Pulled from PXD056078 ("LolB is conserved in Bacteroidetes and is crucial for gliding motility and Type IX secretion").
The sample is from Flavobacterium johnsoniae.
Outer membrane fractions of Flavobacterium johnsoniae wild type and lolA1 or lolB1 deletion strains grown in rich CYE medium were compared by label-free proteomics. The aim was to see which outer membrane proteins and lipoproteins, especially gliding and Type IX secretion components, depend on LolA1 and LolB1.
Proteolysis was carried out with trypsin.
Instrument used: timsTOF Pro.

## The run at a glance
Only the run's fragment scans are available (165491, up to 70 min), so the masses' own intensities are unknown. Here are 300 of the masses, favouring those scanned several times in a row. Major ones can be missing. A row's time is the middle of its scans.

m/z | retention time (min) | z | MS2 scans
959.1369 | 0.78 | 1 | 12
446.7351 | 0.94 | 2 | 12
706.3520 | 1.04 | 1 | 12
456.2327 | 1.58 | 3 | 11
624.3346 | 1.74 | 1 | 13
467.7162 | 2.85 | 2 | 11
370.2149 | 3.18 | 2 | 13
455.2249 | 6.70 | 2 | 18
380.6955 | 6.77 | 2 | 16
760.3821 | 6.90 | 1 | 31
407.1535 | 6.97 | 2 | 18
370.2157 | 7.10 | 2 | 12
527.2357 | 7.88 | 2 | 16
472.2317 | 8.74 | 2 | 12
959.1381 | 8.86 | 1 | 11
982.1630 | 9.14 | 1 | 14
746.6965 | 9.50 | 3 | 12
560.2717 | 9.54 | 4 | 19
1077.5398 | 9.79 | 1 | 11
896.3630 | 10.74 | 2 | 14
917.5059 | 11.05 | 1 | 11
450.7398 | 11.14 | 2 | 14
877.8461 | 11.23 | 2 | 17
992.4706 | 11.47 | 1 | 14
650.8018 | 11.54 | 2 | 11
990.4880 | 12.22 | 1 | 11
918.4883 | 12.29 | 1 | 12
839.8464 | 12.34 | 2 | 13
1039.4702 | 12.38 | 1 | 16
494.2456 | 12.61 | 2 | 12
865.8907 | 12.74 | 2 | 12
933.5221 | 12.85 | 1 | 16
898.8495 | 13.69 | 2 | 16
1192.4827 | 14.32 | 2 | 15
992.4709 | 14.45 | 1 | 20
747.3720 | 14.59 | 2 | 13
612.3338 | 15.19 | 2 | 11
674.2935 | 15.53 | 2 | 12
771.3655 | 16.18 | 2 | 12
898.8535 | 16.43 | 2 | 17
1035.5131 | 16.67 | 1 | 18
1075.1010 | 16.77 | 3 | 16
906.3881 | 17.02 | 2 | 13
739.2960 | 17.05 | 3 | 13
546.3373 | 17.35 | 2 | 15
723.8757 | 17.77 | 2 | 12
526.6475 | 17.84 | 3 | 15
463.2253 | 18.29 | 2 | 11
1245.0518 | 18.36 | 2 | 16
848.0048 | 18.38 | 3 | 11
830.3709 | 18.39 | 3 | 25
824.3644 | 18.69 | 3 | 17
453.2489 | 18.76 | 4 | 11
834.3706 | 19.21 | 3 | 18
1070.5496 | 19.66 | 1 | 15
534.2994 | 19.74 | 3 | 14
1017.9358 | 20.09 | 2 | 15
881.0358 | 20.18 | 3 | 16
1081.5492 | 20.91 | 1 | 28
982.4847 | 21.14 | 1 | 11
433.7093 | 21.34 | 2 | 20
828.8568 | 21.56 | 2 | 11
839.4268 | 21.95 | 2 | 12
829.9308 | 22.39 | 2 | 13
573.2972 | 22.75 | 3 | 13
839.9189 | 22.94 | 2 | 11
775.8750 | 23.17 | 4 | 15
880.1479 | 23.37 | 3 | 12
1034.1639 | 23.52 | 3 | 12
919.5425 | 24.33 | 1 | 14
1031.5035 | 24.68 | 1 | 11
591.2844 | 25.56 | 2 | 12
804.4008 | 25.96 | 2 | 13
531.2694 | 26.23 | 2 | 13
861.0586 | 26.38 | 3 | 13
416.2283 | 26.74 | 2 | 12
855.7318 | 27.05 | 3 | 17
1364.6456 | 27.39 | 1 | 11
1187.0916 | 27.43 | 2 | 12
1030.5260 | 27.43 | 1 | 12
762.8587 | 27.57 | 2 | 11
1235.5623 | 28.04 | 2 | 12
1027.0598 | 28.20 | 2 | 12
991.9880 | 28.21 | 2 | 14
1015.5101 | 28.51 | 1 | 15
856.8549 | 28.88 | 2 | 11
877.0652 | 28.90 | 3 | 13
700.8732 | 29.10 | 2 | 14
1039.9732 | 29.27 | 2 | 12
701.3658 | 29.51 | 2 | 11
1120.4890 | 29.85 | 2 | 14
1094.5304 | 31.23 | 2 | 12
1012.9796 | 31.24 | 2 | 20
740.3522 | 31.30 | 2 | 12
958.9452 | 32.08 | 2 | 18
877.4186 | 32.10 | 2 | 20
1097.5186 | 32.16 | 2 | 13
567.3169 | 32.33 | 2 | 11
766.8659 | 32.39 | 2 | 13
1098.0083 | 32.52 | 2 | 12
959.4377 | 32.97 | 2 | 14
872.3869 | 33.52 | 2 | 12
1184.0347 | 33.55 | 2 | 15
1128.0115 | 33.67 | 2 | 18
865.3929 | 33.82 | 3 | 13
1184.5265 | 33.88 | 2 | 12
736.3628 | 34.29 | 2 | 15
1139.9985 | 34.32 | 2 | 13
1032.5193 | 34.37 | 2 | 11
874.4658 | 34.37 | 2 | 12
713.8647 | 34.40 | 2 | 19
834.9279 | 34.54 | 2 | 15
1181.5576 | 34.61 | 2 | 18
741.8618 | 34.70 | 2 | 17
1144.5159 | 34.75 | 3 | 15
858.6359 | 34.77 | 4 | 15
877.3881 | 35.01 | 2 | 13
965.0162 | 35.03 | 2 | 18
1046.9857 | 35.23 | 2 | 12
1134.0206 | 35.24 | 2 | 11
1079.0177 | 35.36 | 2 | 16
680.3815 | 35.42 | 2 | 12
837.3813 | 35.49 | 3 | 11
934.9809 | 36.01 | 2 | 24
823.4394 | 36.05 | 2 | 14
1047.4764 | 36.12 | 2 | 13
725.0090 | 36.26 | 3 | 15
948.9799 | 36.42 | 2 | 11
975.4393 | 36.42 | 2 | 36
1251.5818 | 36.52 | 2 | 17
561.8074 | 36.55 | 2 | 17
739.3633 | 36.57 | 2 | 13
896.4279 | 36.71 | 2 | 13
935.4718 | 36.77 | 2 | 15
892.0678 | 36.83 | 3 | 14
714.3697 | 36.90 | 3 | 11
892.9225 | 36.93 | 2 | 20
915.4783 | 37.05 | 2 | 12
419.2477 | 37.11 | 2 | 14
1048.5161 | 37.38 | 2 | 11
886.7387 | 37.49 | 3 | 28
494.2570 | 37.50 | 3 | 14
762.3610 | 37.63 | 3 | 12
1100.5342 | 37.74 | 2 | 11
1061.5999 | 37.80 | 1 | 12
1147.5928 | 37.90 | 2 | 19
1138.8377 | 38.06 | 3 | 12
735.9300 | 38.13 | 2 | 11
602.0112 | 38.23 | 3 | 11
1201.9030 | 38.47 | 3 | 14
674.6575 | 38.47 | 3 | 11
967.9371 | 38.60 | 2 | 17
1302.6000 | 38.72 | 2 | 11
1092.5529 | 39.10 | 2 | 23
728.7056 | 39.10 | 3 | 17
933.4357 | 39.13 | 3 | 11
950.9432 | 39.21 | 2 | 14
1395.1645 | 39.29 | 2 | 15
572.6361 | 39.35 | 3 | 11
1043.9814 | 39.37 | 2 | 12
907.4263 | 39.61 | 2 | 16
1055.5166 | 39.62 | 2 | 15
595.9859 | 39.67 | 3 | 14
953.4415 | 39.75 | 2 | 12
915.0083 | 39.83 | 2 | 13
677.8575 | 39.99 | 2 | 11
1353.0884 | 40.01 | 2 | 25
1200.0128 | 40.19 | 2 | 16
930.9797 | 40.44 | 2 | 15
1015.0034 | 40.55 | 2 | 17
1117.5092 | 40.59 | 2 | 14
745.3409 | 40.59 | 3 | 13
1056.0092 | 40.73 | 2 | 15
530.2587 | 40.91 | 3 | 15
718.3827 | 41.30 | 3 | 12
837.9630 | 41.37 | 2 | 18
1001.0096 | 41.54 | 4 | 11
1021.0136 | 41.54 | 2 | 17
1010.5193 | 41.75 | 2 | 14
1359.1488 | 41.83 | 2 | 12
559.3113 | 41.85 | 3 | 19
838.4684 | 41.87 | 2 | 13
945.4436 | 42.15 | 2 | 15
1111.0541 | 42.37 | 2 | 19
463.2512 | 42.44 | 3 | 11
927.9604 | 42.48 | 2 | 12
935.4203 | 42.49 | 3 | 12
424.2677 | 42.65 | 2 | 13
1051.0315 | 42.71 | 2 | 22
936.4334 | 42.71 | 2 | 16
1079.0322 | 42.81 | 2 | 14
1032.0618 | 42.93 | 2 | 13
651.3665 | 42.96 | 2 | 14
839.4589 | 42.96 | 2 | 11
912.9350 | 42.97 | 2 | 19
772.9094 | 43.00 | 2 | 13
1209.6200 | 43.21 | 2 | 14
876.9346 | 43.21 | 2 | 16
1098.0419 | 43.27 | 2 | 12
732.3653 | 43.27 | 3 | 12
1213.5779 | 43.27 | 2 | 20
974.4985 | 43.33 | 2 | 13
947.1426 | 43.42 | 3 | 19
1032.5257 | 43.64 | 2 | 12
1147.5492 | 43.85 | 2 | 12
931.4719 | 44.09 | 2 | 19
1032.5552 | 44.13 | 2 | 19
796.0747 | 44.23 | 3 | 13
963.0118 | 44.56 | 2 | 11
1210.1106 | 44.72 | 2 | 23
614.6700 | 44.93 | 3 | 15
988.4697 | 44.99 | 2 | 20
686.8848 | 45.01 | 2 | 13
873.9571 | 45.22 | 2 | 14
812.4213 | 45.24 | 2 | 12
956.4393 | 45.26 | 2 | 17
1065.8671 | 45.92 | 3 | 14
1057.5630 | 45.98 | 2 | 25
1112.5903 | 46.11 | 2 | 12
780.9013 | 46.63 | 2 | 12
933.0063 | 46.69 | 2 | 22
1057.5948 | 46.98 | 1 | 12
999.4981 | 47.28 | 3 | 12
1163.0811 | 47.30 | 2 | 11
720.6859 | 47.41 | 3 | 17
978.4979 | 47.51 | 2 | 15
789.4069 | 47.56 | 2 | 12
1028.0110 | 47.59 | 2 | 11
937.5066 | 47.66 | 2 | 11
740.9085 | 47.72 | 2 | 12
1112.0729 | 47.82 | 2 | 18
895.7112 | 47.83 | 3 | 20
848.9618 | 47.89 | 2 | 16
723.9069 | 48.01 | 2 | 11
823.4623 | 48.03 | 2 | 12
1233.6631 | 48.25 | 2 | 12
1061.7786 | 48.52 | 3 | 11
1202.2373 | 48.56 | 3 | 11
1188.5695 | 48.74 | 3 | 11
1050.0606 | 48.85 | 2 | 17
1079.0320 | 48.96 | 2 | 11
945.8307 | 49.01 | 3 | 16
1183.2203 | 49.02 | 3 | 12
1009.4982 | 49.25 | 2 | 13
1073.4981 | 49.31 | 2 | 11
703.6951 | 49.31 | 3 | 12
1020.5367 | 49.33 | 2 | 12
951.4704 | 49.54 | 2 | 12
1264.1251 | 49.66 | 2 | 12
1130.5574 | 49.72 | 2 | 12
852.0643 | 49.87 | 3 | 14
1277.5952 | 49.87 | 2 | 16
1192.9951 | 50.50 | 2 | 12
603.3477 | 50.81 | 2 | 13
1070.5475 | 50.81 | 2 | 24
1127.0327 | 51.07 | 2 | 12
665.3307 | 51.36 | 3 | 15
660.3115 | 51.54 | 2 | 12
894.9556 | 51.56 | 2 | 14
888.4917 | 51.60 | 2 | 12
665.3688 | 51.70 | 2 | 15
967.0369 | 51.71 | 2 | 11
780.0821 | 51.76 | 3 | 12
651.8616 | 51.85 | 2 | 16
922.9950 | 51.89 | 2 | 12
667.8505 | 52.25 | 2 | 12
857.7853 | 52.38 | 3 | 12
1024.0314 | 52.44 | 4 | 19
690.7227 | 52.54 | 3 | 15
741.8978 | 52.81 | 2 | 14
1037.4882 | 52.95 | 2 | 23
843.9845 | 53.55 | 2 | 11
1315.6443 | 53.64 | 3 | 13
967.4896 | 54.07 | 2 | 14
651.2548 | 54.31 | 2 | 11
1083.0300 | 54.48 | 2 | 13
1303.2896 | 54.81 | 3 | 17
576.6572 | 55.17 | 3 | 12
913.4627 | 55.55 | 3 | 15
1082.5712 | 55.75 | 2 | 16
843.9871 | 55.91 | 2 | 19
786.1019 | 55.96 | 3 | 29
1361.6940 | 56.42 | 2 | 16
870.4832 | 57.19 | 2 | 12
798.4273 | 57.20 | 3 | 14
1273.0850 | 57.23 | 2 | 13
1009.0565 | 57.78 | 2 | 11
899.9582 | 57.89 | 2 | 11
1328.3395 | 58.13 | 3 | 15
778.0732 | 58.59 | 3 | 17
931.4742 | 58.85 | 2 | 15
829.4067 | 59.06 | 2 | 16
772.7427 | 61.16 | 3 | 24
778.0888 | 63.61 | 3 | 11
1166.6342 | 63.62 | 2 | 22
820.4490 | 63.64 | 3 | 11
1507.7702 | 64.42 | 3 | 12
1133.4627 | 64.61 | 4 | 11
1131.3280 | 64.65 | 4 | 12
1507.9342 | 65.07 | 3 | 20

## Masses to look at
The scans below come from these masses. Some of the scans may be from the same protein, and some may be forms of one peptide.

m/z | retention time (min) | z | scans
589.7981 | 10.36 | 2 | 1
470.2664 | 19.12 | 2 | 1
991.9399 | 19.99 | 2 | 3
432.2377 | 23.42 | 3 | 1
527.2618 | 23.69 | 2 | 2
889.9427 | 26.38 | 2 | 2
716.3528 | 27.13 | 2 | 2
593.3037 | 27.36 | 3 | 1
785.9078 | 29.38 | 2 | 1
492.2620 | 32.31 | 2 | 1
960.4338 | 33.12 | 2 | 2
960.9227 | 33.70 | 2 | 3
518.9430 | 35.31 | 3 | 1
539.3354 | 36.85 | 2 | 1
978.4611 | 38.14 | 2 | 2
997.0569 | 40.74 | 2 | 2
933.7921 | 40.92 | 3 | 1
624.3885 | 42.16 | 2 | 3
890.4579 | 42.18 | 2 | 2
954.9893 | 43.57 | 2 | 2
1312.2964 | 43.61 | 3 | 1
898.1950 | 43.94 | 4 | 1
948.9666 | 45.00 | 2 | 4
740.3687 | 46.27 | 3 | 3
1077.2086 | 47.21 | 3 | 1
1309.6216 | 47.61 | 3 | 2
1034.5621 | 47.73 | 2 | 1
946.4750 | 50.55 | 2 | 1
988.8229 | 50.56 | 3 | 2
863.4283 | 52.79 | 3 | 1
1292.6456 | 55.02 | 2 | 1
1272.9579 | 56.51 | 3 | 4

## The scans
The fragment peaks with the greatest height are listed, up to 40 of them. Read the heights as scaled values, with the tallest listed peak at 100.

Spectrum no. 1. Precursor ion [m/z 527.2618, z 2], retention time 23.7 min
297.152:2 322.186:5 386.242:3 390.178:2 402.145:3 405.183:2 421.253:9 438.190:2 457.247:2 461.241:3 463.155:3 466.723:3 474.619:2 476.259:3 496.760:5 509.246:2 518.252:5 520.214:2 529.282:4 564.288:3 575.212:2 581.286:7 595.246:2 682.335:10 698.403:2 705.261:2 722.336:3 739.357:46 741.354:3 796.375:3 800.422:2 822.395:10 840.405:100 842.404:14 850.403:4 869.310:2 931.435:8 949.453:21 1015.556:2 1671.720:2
Peaks accounted for: 322.186 [y2 +FR], 421.253 [y3 +V], 581.286 [y4 +C[+57.0215]], 682.335 [y5 +T], 739.357 [y6 +G], 840.405 [y7 +T], 722.336 [y6-17], 822.395 [y7-18], 297.152 [b3-18], 518.252 [p-18(2+)]
Peptide candidates:
#1 NVTGTC[+57.0215]VFR (confidence 0.99)
Protein: SprB (sprB, A1E5U5)

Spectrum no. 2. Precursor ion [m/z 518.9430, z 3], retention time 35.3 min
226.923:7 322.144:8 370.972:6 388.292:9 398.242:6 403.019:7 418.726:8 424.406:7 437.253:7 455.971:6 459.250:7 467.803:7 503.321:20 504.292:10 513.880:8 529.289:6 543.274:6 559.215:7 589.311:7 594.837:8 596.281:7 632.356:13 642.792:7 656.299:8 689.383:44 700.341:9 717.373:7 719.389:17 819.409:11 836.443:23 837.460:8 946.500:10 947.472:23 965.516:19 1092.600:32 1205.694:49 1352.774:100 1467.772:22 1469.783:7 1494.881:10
Peaks accounted for: 388.292 [y3 +LKK], 503.321 [y4 +D], 632.356 [y5 +E], 689.383 [y6 +G], 836.443 [y7 +F], 418.726 [y7(2+)], 1092.600 [y9 +KQ], 1205.694 [y10 +L], 1352.774 [y11 +F], 1467.772 [y12 +D], 819.409 [y7-17], 946.500 [y8-18], 947.472 [y8-17], 594.837 [y10-17(2+)], 322.144 [a3]
Peptide candidates:
#1 SDFLKQFGEDLKK (confidence 0.99)
Protein: Roadblock/LAMTOR2 domain-containing protein (SAMN05444388_104369, A0A1M5MZM2)

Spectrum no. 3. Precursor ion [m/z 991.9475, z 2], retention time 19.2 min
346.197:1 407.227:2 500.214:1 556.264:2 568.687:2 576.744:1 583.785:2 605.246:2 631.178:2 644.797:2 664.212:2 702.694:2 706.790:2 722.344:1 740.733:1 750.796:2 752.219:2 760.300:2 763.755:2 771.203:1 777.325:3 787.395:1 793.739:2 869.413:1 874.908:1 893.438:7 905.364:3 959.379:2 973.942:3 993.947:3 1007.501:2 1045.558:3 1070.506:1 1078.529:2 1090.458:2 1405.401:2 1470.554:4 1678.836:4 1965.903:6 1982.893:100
Peaks accounted for: 407.227 [y3 +PYK], 893.438 [y9], 1078.529 [y11 +AN], 1678.836 [y17], 777.325 [b8], 905.364 [b9 +Q], 1090.458 [b11 +AN], 787.395 [y16-18(2+)], 760.300 [b8-17], 959.379 [b10-17], 1982.893 [p]
Peptide candidates:
#1 SGC[+57.0215]STGNLQANPSGGTSPYK (confidence 0.85)
#2 none of these (confidence 0.15)
Protein: SprB (sprB, A1E5U5)

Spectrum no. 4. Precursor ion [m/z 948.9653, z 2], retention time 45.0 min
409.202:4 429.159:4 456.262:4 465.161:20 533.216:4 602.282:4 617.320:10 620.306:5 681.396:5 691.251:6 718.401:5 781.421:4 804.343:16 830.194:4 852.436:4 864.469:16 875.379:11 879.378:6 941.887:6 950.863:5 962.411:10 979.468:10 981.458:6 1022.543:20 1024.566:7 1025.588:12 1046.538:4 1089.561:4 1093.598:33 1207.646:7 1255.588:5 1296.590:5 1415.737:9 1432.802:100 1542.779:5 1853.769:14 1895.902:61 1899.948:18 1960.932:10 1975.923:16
Peaks accounted for: 864.469 [y7], 1022.543 [y9 +SA], 1093.598 [y10 +A], 465.161 [b4], 691.251 [b6 +PE], 804.343 [b7 +L], 875.379 [b8 +A], 962.411 [b9 +S], 1415.737 [y13-17]
Peptide candidates:
#1 SDFDPELASAYNLEVVK (confidence 0.90)
Protein: Roadblock/LAMTOR2 domain-containing protein (SAMN05444388_104369, A0A1M5MZM2)

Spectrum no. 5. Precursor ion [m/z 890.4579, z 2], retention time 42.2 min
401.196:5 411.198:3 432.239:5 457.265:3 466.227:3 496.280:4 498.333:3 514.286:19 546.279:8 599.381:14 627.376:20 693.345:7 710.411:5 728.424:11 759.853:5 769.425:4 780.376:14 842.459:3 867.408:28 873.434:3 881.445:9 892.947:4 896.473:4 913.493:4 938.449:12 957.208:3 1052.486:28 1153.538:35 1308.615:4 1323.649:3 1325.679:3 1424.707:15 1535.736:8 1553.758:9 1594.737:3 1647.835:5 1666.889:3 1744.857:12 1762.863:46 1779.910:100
Peaks accounted for: 432.239 [y3 +WAR], 546.279 [y4 +N], 693.345 [y5 +F], 780.376 [y6 +S], 867.408 [y7 +S], 938.449 [y8 +A], 1052.486 [y9 +N], 1153.538 [y10 +T], 1323.649 [y12 +GI], 1424.707 [y13 +T], 1553.758 [y14 +E], 457.265 [b4], 514.286 [b5 +G], 627.376 [b6 +I], 728.424 [b7 +T], 842.459 [b8 +N], 913.493 [b9 +A], 1535.736 [y14-18], 496.280 [b5-18], 710.411 [b7-18], 896.473 [b9-17], 881.445 [p-18(2+)], 1779.910 [p]
Peptide candidates:
#1 LIETGITNASSFNWAR (confidence 0.99)
Protein: SprB (sprB, A1E5U5)

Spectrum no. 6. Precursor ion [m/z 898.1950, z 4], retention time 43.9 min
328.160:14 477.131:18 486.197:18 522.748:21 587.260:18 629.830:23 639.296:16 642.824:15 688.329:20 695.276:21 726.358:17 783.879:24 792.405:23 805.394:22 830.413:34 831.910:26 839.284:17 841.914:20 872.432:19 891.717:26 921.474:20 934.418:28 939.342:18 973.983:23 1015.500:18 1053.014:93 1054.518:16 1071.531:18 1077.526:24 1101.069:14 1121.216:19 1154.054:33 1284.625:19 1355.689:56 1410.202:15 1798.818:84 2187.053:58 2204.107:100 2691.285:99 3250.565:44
Peaks accounted for: 629.830 [y11(2+)], 1355.689 [y12 +P], 792.405 [y14(2+) +LD], 1284.625 [b14], 783.879 [y14-17(2+)], 1015.500 [y18-17(2+)], 2187.053 [y20-18]
Peptide candidates:
#1 IVEPASASGNTSGLTTGTFTNLDPGTYKFEVTDAK (confidence 0.60)
#2 none of these (confidence 0.40)
Protein: SprB (sprB, A1E5U5), if the peptide is right

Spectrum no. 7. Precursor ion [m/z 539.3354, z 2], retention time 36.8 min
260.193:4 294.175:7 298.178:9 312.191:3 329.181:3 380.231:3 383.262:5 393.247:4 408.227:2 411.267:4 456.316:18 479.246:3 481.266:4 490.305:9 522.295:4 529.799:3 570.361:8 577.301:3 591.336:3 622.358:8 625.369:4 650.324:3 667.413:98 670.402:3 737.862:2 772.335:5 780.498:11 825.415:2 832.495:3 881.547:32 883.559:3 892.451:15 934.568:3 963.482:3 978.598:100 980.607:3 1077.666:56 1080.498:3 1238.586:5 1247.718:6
Peaks accounted for: 260.193 [y2 +LK], 456.316 [y4 +PV], 570.361 [y5 +N], 667.413 [y6 +P], 780.498 [y7 +I], 881.547 [y8 +T], 978.598 [y9 +P], 298.178 [b3 +VPT], 411.267 [b4 +I], 622.358 [b6 +PN], 393.247 [b4-18], 490.305 [b5-18], 1077.666 [p], 312.191 [PTI internal], 408.227 [PNPV internal]
Peptide candidates:
#1 VPTIPNPVLK (confidence 0.99)
Protein: SprB (sprB, A1E5U5)

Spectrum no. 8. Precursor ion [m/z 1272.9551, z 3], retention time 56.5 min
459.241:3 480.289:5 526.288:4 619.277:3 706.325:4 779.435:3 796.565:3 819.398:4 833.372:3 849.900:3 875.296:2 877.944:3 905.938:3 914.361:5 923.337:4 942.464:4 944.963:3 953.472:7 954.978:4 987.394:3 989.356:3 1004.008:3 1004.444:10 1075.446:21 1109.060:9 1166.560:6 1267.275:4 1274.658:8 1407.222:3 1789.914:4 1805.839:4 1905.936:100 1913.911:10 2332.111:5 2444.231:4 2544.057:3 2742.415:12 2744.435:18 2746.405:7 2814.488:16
Peaks accounted for: 619.277 [y5], 706.325 [y6 +S], 819.398 [y7 +L], 1905.936 [y18], 953.472 [y18(2+)], 1004.008 [y19(2+) +T], 1109.060 [y21(2+) +PL], 2332.111 [y22 +D], 1166.560 [y22(2+)], 2742.415 [y26], 1407.222 [y27(2+) +A], 1075.446 [b10], 944.963 [y18-17(2+)], 987.394 [b9-17], 1267.275 [p-17(3+)], 526.288 [PVTLD internal]
Peptide candidates:
#1 DANNC[+57.0215]TNTLAPVTLDPLTPPTALSFSNTALSC[+57.0215]PTNK (confidence 0.90)
Protein: SprB (sprB, A1E5U5)

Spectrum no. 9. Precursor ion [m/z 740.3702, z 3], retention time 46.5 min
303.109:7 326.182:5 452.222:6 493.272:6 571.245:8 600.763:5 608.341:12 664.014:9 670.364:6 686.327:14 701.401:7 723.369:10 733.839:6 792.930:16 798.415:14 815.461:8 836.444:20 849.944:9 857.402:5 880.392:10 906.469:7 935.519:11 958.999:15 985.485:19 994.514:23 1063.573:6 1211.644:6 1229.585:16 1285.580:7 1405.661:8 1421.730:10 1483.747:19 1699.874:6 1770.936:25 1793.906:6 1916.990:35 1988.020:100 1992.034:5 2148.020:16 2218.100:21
Peaks accounted for: 608.341 [y5], 723.369 [y6 +D], 836.444 [y7 +L], 935.519 [y8 +V], 1211.644 [y10 +FE], 670.364 [y11(2+) +K], 849.944 [y14(2+) +DPF], 1916.990 [y16 +FA], 958.999 [y16(2+)], 1988.020 [y17 +A], 994.514 [y17(2+)], 2148.020 [y18 +C[+57.0215]], 303.109 [b3 +AC[+57.0215]A]
Peptide candidates:
#1 AC[+57.0215]AFADPFKFEVLDDKAFK (confidence 0.99)
Protein: SprB (sprB, A1E5U5)

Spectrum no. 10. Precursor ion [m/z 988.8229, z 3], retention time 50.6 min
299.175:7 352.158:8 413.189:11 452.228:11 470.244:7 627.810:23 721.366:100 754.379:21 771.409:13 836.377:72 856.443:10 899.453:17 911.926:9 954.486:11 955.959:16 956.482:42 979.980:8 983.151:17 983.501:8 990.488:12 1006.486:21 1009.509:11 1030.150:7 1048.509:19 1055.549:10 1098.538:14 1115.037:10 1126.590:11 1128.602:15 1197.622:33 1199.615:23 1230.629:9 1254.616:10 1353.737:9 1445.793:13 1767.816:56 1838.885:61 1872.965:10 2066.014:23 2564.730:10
Peaks accounted for: 452.228 [y3 +NYR], 721.366 [y6 +PAT], 836.377 [y7 +D], 1006.486 [y9 +GL], 1254.616 [y11 +FT], 627.810 [y11(2+)], 1767.816 [y15], 1838.885 [y16 +A], 2066.014 [y19 +GVA], 771.409 [b8], 899.453 [b9 +Q], 956.482 [b10 +G], 1055.549 [b11 +V], 1126.590 [b12 +A], 1197.622 [b13 +A], 754.379 [b8-17], 983.151 [p-17(3+)]
Peptide candidates:
#1 GTTQVGNIQGVAAPEWTFTGLDPATNYR (confidence 0.90)
Protein: SprB (sprB, A1E5U5)

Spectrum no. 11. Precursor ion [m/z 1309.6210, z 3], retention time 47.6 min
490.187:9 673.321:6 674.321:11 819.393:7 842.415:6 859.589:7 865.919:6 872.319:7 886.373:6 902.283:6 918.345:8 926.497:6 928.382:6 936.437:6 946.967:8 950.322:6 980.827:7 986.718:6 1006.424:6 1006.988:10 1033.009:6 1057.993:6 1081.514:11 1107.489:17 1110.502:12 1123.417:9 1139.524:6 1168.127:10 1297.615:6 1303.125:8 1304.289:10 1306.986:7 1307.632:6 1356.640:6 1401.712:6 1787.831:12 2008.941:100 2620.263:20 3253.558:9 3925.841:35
Peaks accounted for: 1006.424 [y9], 1107.489 [y10 +T], 2008.941 [y19], 673.321 [b7], 2620.263 [b26], 1081.514 [y21-17(2+)], 1787.831 [b18-18]
Peptide candidates:
#1 DNTALGTPNVNYGTQTTGLPGGDYIVTVTDANGC[+57.0215]SLNR (confidence 0.60)
#2 none of these (confidence 0.40)
Protein: SprB (sprB, A1E5U5), if the peptide is right

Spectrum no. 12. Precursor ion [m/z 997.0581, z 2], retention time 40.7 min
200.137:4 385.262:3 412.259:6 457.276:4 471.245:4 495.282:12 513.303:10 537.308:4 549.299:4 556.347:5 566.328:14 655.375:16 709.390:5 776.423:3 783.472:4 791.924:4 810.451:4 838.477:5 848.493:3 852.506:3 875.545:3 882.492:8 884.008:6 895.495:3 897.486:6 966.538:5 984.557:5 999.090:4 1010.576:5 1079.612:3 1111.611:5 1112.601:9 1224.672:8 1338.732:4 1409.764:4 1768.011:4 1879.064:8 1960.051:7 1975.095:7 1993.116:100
Peaks accounted for: 709.390 [y6], 810.451 [y7 +T], 897.486 [y8 +S], 1010.576 [y9 +I], 1111.611 [y10 +T], 1224.672 [y11 +L], 1338.732 [y12 +N], 1409.764 [y13 +A], 1879.064 [y18], 412.259 [b4], 513.303 [b5 +T], 655.375 [b7 +AA], 882.492 [b9 +NL], 566.328 [b6-18], 966.538 [b10-17], 1079.612 [b11-17], 200.137 [a2], 1993.116 [p]
Peptide candidates:
#1 NIAITAANLTISTTINHPK (confidence 0.99)
Protein: SprB (sprB, A1E5U5)

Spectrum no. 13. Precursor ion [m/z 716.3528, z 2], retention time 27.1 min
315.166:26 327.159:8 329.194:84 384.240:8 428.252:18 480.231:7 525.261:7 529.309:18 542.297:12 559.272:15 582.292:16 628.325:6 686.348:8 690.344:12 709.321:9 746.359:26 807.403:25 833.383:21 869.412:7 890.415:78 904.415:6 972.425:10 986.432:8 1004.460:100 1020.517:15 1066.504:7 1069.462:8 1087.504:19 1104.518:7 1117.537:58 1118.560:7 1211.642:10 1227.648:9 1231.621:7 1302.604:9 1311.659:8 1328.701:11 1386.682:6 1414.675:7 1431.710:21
Peaks accounted for: 329.194 [y3 +PGR], 529.309 [y5 +SI], 746.359 [y7 +GC[+57.0215]], 833.383 [y8 +S], 890.415 [y9 +G], 1004.460 [y10 +N], 1117.537 [y11 +L], 559.272 [y11(2+)], 315.166 [b3 +SNI], 428.252 [b4 +L], 542.297 [b5 +N], 686.348 [b7 +GS], 986.432 [y10-18], 525.261 [b5-17], 582.292 [b6-17], 972.425 [b10-18], 1431.710 [p]
Peptide candidates:
#1 SNILNGSGC[+57.0215]SIPGR (confidence 0.99)
Protein: SprB (sprB, A1E5U5)

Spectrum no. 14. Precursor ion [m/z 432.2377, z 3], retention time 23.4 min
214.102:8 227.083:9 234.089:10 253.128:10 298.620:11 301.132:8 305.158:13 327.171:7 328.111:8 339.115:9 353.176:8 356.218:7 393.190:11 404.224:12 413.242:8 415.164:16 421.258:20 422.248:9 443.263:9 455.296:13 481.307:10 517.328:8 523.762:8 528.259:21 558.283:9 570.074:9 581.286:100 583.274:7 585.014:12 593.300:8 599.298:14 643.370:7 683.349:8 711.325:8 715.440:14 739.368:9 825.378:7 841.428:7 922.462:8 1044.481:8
Relative to scan 1, the neutral mass is about 241.18 Da heavier. Shared peaks include scan 1's y3, y4 and y6.
Peaks accounted for: 421.258 [y3 +VFR], 581.286 [y4 +C[+57.0215]], 739.368 [y6 +GT], 455.296 [b4], 305.158 [y2-17], 404.224 [y3-17], 922.462 [y8-17], 443.263 [KNVT internal]
Peptide candidates:
#1 LKNVTGTC[+57.0215]VFR (confidence 0.90)
Protein: SprB (sprB, A1E5U5)

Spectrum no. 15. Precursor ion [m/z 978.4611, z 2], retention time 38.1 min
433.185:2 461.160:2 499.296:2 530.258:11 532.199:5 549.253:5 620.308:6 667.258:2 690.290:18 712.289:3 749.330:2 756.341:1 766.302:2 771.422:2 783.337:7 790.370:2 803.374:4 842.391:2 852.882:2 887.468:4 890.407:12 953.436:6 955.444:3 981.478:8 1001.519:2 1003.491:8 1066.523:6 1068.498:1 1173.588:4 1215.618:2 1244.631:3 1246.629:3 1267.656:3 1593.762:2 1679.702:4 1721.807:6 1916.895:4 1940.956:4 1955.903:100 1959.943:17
Peaks accounted for: 530.258 [y5], 690.290 [y6 +C[+57.0215]], 803.374 [y7 +I], 890.407 [y8 +S], 1003.491 [y9 +I], 1173.588 [y11 +GI], 1244.631 [y12 +A], 1593.762 [y15 +GEY], 1721.807 [y16 +Q], 712.289 [b6], 783.337 [b7 +A], 953.436 [b9 +GI], 1066.523 [b10 +I], 766.302 [b7-17]
Peptide candidates:
#1 YAQGEYAGIISIC[+57.0215]PNDGK (confidence 0.99)
Protein: SprB (sprB, A1E5U5)

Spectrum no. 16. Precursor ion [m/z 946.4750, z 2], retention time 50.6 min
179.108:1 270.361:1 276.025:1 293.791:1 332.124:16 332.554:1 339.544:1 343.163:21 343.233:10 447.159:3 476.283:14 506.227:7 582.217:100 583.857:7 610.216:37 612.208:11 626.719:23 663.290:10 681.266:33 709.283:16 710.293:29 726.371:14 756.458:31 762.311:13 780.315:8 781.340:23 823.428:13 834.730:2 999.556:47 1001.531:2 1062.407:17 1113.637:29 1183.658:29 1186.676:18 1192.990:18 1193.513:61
Peaks accounted for: 343.233 [y3 +VPK], 756.458 [y7], 999.556 [y9 +NE], 1183.658 [y11 +AL], 332.124 [b3 +[-17.0265]-QYG], 447.159 [b4 +D], 610.216 [b5 +Y], 709.283 [b6 +V], 780.315 [b7 +A], 762.311 [b7-18], 582.217 [a5], 343.163 [NEV internal]
Peptide candidates:
#1 [-17.0265]-QYGDYVALNEVSLNVPK (confidence 0.99)
Protein: ABC-2 type transport system ATP-binding protein (SAMN05444388_102630, A0A1M5JP56)

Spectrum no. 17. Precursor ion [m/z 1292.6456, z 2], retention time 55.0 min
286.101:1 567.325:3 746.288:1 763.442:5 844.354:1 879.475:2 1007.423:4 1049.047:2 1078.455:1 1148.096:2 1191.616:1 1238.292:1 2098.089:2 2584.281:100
Peaks accounted for: 567.325 [y5], 763.442 [y7 +PV], 1049.047 [y19(2+)], 1148.096 [y21(2+) +PT], 1191.616 [y22(2+) +S], 844.354 [b8], 1007.423 [b9 +Y], 1078.455 [b10 +A], 2584.281 [p]
Peptide candidates:
#1 DSSPTPC[+57.0215]VYAMTGIIIDPVPTPPR (confidence 0.90)
Protein: SprB (sprB, A1E5U5)

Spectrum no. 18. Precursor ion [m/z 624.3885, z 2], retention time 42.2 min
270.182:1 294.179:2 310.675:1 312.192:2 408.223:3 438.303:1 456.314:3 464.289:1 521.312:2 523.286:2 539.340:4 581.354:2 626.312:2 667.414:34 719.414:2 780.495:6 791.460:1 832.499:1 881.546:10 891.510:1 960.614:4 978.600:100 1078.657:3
Compared with scan 7, the neutral mass is about 170.11 Da heavier. Shared peaks include scan 7's y4, y6, y7, y8 and y9.
Peaks accounted for: 456.314 [y4], 667.414 [y6 +PN], 780.495 [y7 +I], 881.546 [y8 +T], 978.600 [y9 +P], 539.340 [y10(2+) +V], 270.182 [b3 +VAV], 294.179 [PTI-18 internal], 312.192 [PTI internal], 408.223 [PNPV internal], 521.312 [PNPVL internal], 523.286 [PTIPN internal]
Peptide candidates:
#1 VAVPTIPNPVLK (confidence 0.99)
Protein: SprB (sprB, A1E5U5)

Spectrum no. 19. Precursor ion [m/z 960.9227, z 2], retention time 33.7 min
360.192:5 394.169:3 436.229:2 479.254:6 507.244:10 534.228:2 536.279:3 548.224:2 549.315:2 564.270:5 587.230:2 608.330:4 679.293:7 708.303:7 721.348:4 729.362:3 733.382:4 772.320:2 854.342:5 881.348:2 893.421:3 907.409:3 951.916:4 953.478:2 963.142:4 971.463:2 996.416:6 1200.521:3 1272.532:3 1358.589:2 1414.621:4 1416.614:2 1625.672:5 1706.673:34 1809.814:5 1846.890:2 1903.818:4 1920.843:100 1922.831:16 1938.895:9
Peaks accounted for: 436.229 [y4], 549.315 [y5 +I], 721.348 [y7 +N[+0.9840]G], 996.416 [y9 +DC[+57.0215]], 679.293 [y12(2+) +PTY], 1414.621 [y13 +G], 772.320 [y14(2+) +E], 1706.673 [y15 +Y], 507.244 [b4], 564.270 [b5 +G], 360.192 [b3-18], 907.409 [b8-18], 1625.672 [b15-18], 479.254 [a4], 951.916 [p-18(2+)], 1920.843 [p]
Peptide candidates:
#1 ITYEGPTYDC[+57.0215]N[+0.9840]GIASMK (confidence 0.95)
Protein: SprB (sprB, A1E5U5)

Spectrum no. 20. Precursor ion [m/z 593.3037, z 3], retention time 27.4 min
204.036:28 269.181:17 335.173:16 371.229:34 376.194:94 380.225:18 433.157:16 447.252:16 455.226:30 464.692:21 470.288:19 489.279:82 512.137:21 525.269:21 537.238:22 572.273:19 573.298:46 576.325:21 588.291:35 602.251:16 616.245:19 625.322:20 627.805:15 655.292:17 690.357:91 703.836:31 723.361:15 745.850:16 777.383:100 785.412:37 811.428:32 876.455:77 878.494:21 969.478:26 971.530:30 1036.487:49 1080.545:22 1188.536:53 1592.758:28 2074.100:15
Peaks accounted for: 376.194 [y3 +SNR], 489.279 [y4 +I], 690.357 [y6 +NS], 777.383 [y7 +S], 876.455 [y8 +V], 1036.487 [y9 +C[+57.0215]], 371.229 [b4], 745.850 [y14-18(2+)]
Peptide candidates:
#1 AVVTVSNAC[+57.0215]VSNSISNR (confidence 0.99)
Protein: SprB (sprB, A1E5U5)

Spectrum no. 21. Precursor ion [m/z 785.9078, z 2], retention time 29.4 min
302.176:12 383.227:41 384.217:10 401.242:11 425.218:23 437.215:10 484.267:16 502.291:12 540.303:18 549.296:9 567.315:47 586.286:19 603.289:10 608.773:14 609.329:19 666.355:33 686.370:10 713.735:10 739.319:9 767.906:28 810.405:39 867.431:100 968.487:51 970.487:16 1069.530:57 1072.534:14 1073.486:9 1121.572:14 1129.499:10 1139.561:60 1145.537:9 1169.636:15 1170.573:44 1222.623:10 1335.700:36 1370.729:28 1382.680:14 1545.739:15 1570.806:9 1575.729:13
Peaks accounted for: 425.218 [y3 +SYR], 609.329 [y5 +AL], 666.355 [y6 +G], 810.405 [y8 +GS], 867.431 [y9 +G], 968.487 [y10 +T], 1069.530 [y11 +T], 1170.573 [y12 +T], 302.176 [b3 +SIT], 401.242 [b4 +V], 502.291 [b5 +T], 383.227 [b4-18], 484.267 [b5-18], 686.370 [b7-18], 1570.806 [p]
Peptide candidates:
#1 SITVTTTGGSGALSYR (confidence 0.99)
Protein: SprB (sprB, A1E5U5)

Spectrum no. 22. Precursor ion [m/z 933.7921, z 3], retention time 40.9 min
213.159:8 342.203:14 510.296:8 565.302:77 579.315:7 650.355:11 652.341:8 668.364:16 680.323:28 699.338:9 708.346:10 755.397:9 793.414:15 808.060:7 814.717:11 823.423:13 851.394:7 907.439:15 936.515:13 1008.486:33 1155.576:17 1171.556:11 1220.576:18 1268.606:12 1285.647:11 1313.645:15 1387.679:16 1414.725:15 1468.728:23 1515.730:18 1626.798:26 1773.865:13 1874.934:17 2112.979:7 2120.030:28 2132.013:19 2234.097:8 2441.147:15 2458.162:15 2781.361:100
Peaks accounted for: 565.302 [y5], 680.323 [y6 +D], 793.414 [y7 +L], 907.439 [y8 +N], 1008.486 [y9 +T], 1155.576 [y10 +F], 1313.645 [y12 +GT], 1515.730 [y14 +TT], 2132.013 [y21], 2458.162 [y25], 213.159 [b2 +IV], 342.203 [b3 +E], 510.296 [b5 +PA], 668.364 [b7 +SA], 755.397 [b8 +S], 1171.556 [b13], 2120.030 [b22], 699.338 [y13-17(2+)], 2441.147 [y25-17], 1220.576 [y25-18(2+)], 579.315 [b6-18], 650.355 [b7-18], 1468.728 [b16-18], 1626.798 [b18-18], 1773.865 [b19-18], 1874.934 [b20-18]
Peptide candidates:
#1 IVEPASASGNTSGLTTGTFTNLDPGTYK (confidence 0.99)
Protein: SprB (sprB, A1E5U5)

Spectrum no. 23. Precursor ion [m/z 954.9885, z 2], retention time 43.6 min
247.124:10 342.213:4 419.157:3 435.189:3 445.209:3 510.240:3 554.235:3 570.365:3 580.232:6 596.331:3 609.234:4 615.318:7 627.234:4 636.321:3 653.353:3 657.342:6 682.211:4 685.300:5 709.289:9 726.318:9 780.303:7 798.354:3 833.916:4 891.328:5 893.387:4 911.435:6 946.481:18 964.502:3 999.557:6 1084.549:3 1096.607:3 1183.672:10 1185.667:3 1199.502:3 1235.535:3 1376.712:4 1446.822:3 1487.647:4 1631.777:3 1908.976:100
Relative to scan 16, this peptide measures about 17.03 Da heavier. The peaks in common include scan 16's y9 and y11. Shifted by that mass: scan 16's b5 to 627.234, b6 to 726.318.
Peaks accounted for: 570.365 [y5], 999.557 [y9], 1183.672 [y11 +AL], 627.234 [b5], 726.318 [b6 +V], 609.234 [b5-18], 709.289 [b6-17], 946.481 [p-17(2+)], 1908.976 [p], 435.189 [GDYV internal]
Peptide candidates:
#1 QYGDYVALNEVSLNVPK (confidence 0.90)
Protein: ABC-2 type transport system ATP-binding protein (SAMN05444388_102630, A0A1M5JP56)

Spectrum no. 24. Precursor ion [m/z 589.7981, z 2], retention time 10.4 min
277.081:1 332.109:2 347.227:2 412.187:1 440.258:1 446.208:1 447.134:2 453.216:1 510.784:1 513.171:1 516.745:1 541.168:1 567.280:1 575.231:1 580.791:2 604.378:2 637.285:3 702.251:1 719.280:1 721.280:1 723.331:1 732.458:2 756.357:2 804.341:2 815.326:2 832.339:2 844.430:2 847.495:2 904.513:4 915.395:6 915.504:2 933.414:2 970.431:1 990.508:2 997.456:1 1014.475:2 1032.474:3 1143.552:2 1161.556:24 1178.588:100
Peaks accounted for: 347.227 [y3 +TVK], 604.378 [y6 +GSI], 732.458 [y7 +K], 847.495 [y8 +D], 904.513 [y9 +G], 447.134 [b4], 575.231 [b5 +K], 719.280 [b7 +GS], 933.414 [b9 +IT], 1032.474 [b10 +V], 516.745 [b10(2+)], 702.251 [b7-17], 815.326 [b8-17], 915.395 [b9-18], 1014.475 [b10-18], 580.791 [p-18(2+)], 1178.588 [p]
Peptide candidates:
#1 C[+57.0215]NGDKGSITVK (confidence 0.99)
Protein: SprB (sprB, A1E5U5)

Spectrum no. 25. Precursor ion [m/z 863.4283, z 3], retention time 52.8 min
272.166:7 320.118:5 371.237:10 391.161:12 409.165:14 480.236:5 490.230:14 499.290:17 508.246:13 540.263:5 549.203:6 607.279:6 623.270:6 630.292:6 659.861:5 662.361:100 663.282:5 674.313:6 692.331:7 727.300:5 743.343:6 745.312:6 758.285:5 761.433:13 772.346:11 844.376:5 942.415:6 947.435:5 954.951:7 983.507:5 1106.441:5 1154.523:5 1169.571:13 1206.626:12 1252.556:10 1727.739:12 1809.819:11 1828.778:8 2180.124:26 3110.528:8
Peaks accounted for: 371.237 [y3 +VPR], 499.290 [y4 +Q], 662.361 [y5 +Y], 761.433 [y6 +V], 659.861 [y11(2+)], 983.507 [y17(2+)], 2180.124 [y19 +VD], 1169.571 [y21(2+) +SA], 409.165 [b4], 508.246 [b5 +V], 623.270 [b6 +D], 320.118 [b3-18], 391.161 [b4-18], 490.230 [b5-18], 1252.556 [b12-18], 1809.819 [b17-18]
Peptide candidates:
#1 SYSAVDFGNDLTLDDITVYQVPR (confidence 0.90)
Protein: SprB (sprB, A1E5U5)

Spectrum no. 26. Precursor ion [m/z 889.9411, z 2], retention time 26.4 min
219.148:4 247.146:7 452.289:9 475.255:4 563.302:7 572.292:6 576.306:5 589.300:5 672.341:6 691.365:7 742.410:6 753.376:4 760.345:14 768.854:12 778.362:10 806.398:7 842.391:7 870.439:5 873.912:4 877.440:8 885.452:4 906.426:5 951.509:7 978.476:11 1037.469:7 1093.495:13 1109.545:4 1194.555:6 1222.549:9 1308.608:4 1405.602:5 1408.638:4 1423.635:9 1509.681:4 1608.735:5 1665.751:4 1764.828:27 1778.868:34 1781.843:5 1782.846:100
Compared with scan 20, the neutral mass is about 0.98 Da heavier. Moved by the same mass: that scan's y7 to 778.362, y8 to 877.440, y9 to 1037.469.
Peaks accounted for: 576.306 [y5], 778.362 [y7 +SN[+0.9840]], 877.440 [y8 +V], 1037.469 [y9 +C[+57.0215]], 1222.549 [y11 +NA], 1408.638 [y13 +VS], 1509.681 [y14 +T], 1608.735 [y15 +V], 742.410 [b8], 760.345 [y7-18], 452.289 [b5-18], 1778.868 [p]
Peptide candidates:
#1 AVVTVSNAC[+57.0215]VSN[+0.9840]SISNR (confidence 0.95)
Protein: SprB (sprB, A1E5U5)

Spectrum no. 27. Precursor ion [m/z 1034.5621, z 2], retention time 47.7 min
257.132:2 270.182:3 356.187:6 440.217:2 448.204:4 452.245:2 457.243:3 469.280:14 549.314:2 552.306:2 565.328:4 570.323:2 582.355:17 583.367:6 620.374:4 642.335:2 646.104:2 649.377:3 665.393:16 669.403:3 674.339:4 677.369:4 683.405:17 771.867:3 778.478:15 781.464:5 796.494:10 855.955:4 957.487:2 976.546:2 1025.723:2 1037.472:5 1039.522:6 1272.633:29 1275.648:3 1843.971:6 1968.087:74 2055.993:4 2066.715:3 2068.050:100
Peaks accounted for: 448.204 [y4], 1272.633 [y12], 469.280 [b4], 582.355 [b5 +I], 683.405 [b6 +T], 796.494 [b7 +L], 855.955 [y16-17(2+)], 452.245 [b4-17], 565.328 [b5-17], 665.393 [b6-18], 778.478 [b7-18], 457.243 [NQIT internal]
Peptide candidates:
#1 IINQITLPDSGEIILDGEK (confidence 0.90)
Protein: ABC-2 type transport system ATP-binding protein (SAMN05444388_102630, A0A1M5JP56)

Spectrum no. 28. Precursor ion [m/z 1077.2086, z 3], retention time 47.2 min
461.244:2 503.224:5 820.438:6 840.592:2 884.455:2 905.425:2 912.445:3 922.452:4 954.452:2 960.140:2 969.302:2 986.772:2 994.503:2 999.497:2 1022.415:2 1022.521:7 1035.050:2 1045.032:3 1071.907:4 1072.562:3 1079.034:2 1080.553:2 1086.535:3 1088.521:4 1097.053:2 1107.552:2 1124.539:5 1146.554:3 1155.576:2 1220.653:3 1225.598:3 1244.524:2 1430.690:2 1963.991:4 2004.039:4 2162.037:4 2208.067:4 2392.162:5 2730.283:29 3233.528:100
Peaks accounted for: 820.438 [y7], 461.244 [y8(2+) +T], 1022.521 [y9 +T], 1220.653 [y11 +VV], 922.452 [b8], 1225.598 [b11 +GFV], 2208.067 [b21], 994.503 [y19-17(2+)], 905.425 [b8-17], 2392.162 [b23-18]
Peptide candidates:
#1 YFVNVNNAGFVPNTSGNTIVVTTPGTYQVR (confidence 0.60)
#2 none of these (confidence 0.40)
Protein: SprB (sprB, A1E5U5), if the peptide is right

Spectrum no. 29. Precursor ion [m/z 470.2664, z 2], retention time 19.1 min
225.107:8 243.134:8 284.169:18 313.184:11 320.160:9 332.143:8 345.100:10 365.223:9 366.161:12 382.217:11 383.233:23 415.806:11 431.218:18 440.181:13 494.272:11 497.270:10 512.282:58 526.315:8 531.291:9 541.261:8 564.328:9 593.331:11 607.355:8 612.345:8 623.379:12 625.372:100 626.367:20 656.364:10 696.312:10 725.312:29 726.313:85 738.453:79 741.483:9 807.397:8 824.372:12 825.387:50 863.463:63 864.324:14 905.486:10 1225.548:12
Peaks accounted for: 284.169 [y2 +HK], 383.233 [y3 +V], 512.282 [y4 +E], 625.372 [y5 +L], 313.184 [y5(2+)], 738.453 [y6 +L], 656.364 [b6], 494.272 [y4-18], 607.355 [y5-18]
Peptide candidates:
#1 SNLLEVHK (confidence 0.99)
Protein: ABC-2 type transport system ATP-binding protein (SAMN05444388_102630, A0A1M5JP56)

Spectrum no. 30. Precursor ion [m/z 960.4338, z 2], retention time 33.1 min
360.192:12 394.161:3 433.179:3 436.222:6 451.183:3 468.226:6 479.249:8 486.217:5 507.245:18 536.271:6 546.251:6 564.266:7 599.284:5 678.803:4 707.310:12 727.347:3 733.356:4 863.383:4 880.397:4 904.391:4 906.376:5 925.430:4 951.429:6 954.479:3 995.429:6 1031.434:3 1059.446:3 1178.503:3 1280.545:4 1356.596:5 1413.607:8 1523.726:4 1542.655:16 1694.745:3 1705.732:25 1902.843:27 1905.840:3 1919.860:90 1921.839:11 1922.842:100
Compared with scan 19, this peptide measures about 0.98 Da lighter. The peaks in common include scan 19's b4, b5 and y4. Shifted by that mass, divided by the ion's charge: scan 19's y9 to 995.429, y12(2+) to 678.803, y15 to 1705.732.
Peaks accounted for: 436.222 [y4], 880.397 [y8], 995.429 [y9 +D], 1356.596 [y12 +PTY], 678.803 [y12(2+)], 1413.607 [y13 +G], 707.310 [y13(2+)], 1542.655 [y14 +E], 1705.732 [y15 +Y], 507.245 [b4], 564.266 [b5 +G], 925.430 [b8 +PTY], 863.383 [y8-17], 360.192 [b3-18], 546.251 [b5-18], 479.249 [a4], 536.271 [a5], 951.429 [p-18(2+)], 1919.860 [p], 394.161 [TYE internal], 451.183 [TYEG internal]
Peptide candidates:
#1 ITYEGPTYDC[+57.0215]NGIASMK (confidence 0.90)
Protein: SprB (sprB, A1E5U5)

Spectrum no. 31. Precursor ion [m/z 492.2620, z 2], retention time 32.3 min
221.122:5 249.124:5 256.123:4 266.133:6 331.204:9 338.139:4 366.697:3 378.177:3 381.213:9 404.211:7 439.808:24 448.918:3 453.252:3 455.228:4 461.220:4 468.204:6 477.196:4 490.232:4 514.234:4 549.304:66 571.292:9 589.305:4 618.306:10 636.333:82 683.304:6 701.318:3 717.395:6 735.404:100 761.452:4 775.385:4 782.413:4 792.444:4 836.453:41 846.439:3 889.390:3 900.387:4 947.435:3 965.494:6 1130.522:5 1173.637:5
Peaks accounted for: 381.213 [y3 +SFK], 549.304 [y5 +PA], 636.333 [y6 +S], 735.404 [y7 +V], 836.453 [y8 +T], 249.124 [b2 +FT], 717.395 [y7-18]
Peptide candidates:
#1 FTVSPASFK (confidence 0.99)
Protein: ABC-2 type transport system ATP-binding protein (SAMN05444388_102630, A0A1M5JP56)

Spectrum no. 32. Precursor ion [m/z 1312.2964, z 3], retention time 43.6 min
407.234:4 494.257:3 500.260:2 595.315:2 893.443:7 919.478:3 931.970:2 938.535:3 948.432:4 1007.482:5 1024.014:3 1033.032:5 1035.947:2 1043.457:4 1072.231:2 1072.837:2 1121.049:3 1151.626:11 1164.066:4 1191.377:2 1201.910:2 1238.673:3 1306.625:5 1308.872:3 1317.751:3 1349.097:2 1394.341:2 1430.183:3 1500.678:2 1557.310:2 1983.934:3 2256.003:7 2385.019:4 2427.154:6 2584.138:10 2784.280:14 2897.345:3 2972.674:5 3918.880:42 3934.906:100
Peaks accounted for: 407.234 [y3 +PYK], 494.257 [y4 +S], 595.315 [y5 +T], 893.443 [y9], 1007.482 [y10 +N], 948.432 [y19(2+)], 2584.138 [y26], 1349.097 [y27(2+) +I], 2784.280 [y28 +S], 2897.345 [y29 +L], 1151.626 [b11], 1238.673 [b12 +S], 2427.154 [b24-18], 1306.625 [p-17(3+)], 3934.906 [p]
Peptide candidates:
#1 TVNNAPNLLTLSISNQSANSGC[+57.0215]STGNLQANPSGGTSPYK (confidence 0.90)
Protein: SprB (sprB, A1E5U5)

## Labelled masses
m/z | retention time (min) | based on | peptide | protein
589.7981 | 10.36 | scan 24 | C[+57.0215]NGDKGSITVK | sprB
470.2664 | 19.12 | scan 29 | SNLLEVHK | ABC-2 type transport system ATP-binding protein (A0A1M5JP56)
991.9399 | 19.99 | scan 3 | SGC[+57.0215]STGNLQANPSGGTSPYK | sprB
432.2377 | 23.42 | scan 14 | LKNVTGTC[+57.0215]VFR | sprB
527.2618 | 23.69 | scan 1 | NVTGTC[+57.0215]VFR | sprB
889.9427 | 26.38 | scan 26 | AVVTVSNAC[+57.0215]VSN[+0.9840]SISNR | sprB
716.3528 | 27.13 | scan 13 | SNILNGSGC[+57.0215]SIPGR | sprB
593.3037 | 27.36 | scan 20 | AVVTVSNAC[+57.0215]VSNSISNR | sprB
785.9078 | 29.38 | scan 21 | SITVTTTGGSGALSYR | sprB
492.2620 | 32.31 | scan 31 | FTVSPASFK | ABC-2 type transport system ATP-binding protein (A0A1M5JP56)
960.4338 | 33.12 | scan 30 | ITYEGPTYDC[+57.0215]NGIASMK | sprB
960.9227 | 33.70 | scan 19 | ITYEGPTYDC[+57.0215]N[+0.9840]GIASMK | sprB
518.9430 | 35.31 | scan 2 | SDFLKQFGEDLKK | Roadblock/LAMTOR2 domain-containing protein (A0A1M5MZM2)
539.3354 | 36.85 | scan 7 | VPTIPNPVLK | sprB
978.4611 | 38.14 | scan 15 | YAQGEYAGIISIC[+57.0215]PNDGK | sprB
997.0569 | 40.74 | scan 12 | NIAITAANLTISTTINHPK | sprB
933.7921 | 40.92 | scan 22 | IVEPASASGNTSGLTTGTFTNLDPGTYK | sprB
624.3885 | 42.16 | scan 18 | VAVPTIPNPVLK | sprB
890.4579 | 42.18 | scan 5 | LIETGITNASSFNWAR | sprB
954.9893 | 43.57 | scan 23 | QYGDYVALNEVSLNVPK | ABC-2 type transport system ATP-binding protein (A0A1M5JP56)
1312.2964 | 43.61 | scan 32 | TVNNAPNLLTLSISNQSANSGC[+57.0215]STGNLQANPSGGTSPYK | sprB
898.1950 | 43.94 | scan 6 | IVEPASASGNTSGLTTGTFTNLDPGTYKFEVTDAK (uncertain) | sprB, if the peptide is right
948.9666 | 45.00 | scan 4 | SDFDPELASAYNLEVVK | Roadblock/LAMTOR2 domain-containing protein (A0A1M5MZM2)
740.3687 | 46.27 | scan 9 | AC[+57.0215]AFADPFKFEVLDDKAFK | sprB
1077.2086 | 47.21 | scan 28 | YFVNVNNAGFVPNTSGNTIVVTTPGTYQVR (uncertain) | sprB, if the peptide is right
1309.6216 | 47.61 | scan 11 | DNTALGTPNVNYGTQTTGLPGGDYIVTVTDANGC[+57.0215]SLNR (uncertain) | sprB, if the peptide is right
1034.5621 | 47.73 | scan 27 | IINQITLPDSGEIILDGEK | ABC-2 type transport system ATP-binding protein (A0A1M5JP56)
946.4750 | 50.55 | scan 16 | [-17.0265]-QYGDYVALNEVSLNVPK | ABC-2 type transport system ATP-binding protein (A0A1M5JP56)
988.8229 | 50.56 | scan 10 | GTTQVGNIQGVAAPEWTFTGLDPATNYR | sprB
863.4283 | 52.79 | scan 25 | SYSAVDFGNDLTLDDITVYQVPR | sprB
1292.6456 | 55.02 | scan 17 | DSSPTPC[+57.0215]VYAMTGIIIDPVPTPPR | sprB
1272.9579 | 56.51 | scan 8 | DANNC[+57.0215]TNTLAPVTLDPLTPPTALSFSNTALSC[+57.0215]PTNK | sprB

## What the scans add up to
- Scans 1, 3, 5, 7, 8, 9, 10, 12, 13, 14, 15, 17, 18, 19, 20, 21, 22, 24, 25, 26, 30 and 32: 20 peptides of SprB (sprB, A1E5U5). These scans cover residues 67-96, 111-126, 196-209, 255-265, 268-297, 312-395, 592-632, 867-908, 1394-1429 and 1431-1474 of its 6497 residues. Scans 6, 11 and 28 may belong here too.
- Scans 2 and 4: 2 peptides of Roadblock/LAMTOR2 domain-containing protein (SAMN05444388_104369, A0A1M5MZM2). These scans cover residues 2-14 and 40-56 of its 125 residues.
- Scans 16, 23, 27, 29 and 31: 4 peptides of ABC-2 type transport system ATP-binding protein (SAMN05444388_102630, A0A1M5JP56). These scans cover residues 2-9, 13-29, 49-67 and 248-256 of its 309 residues.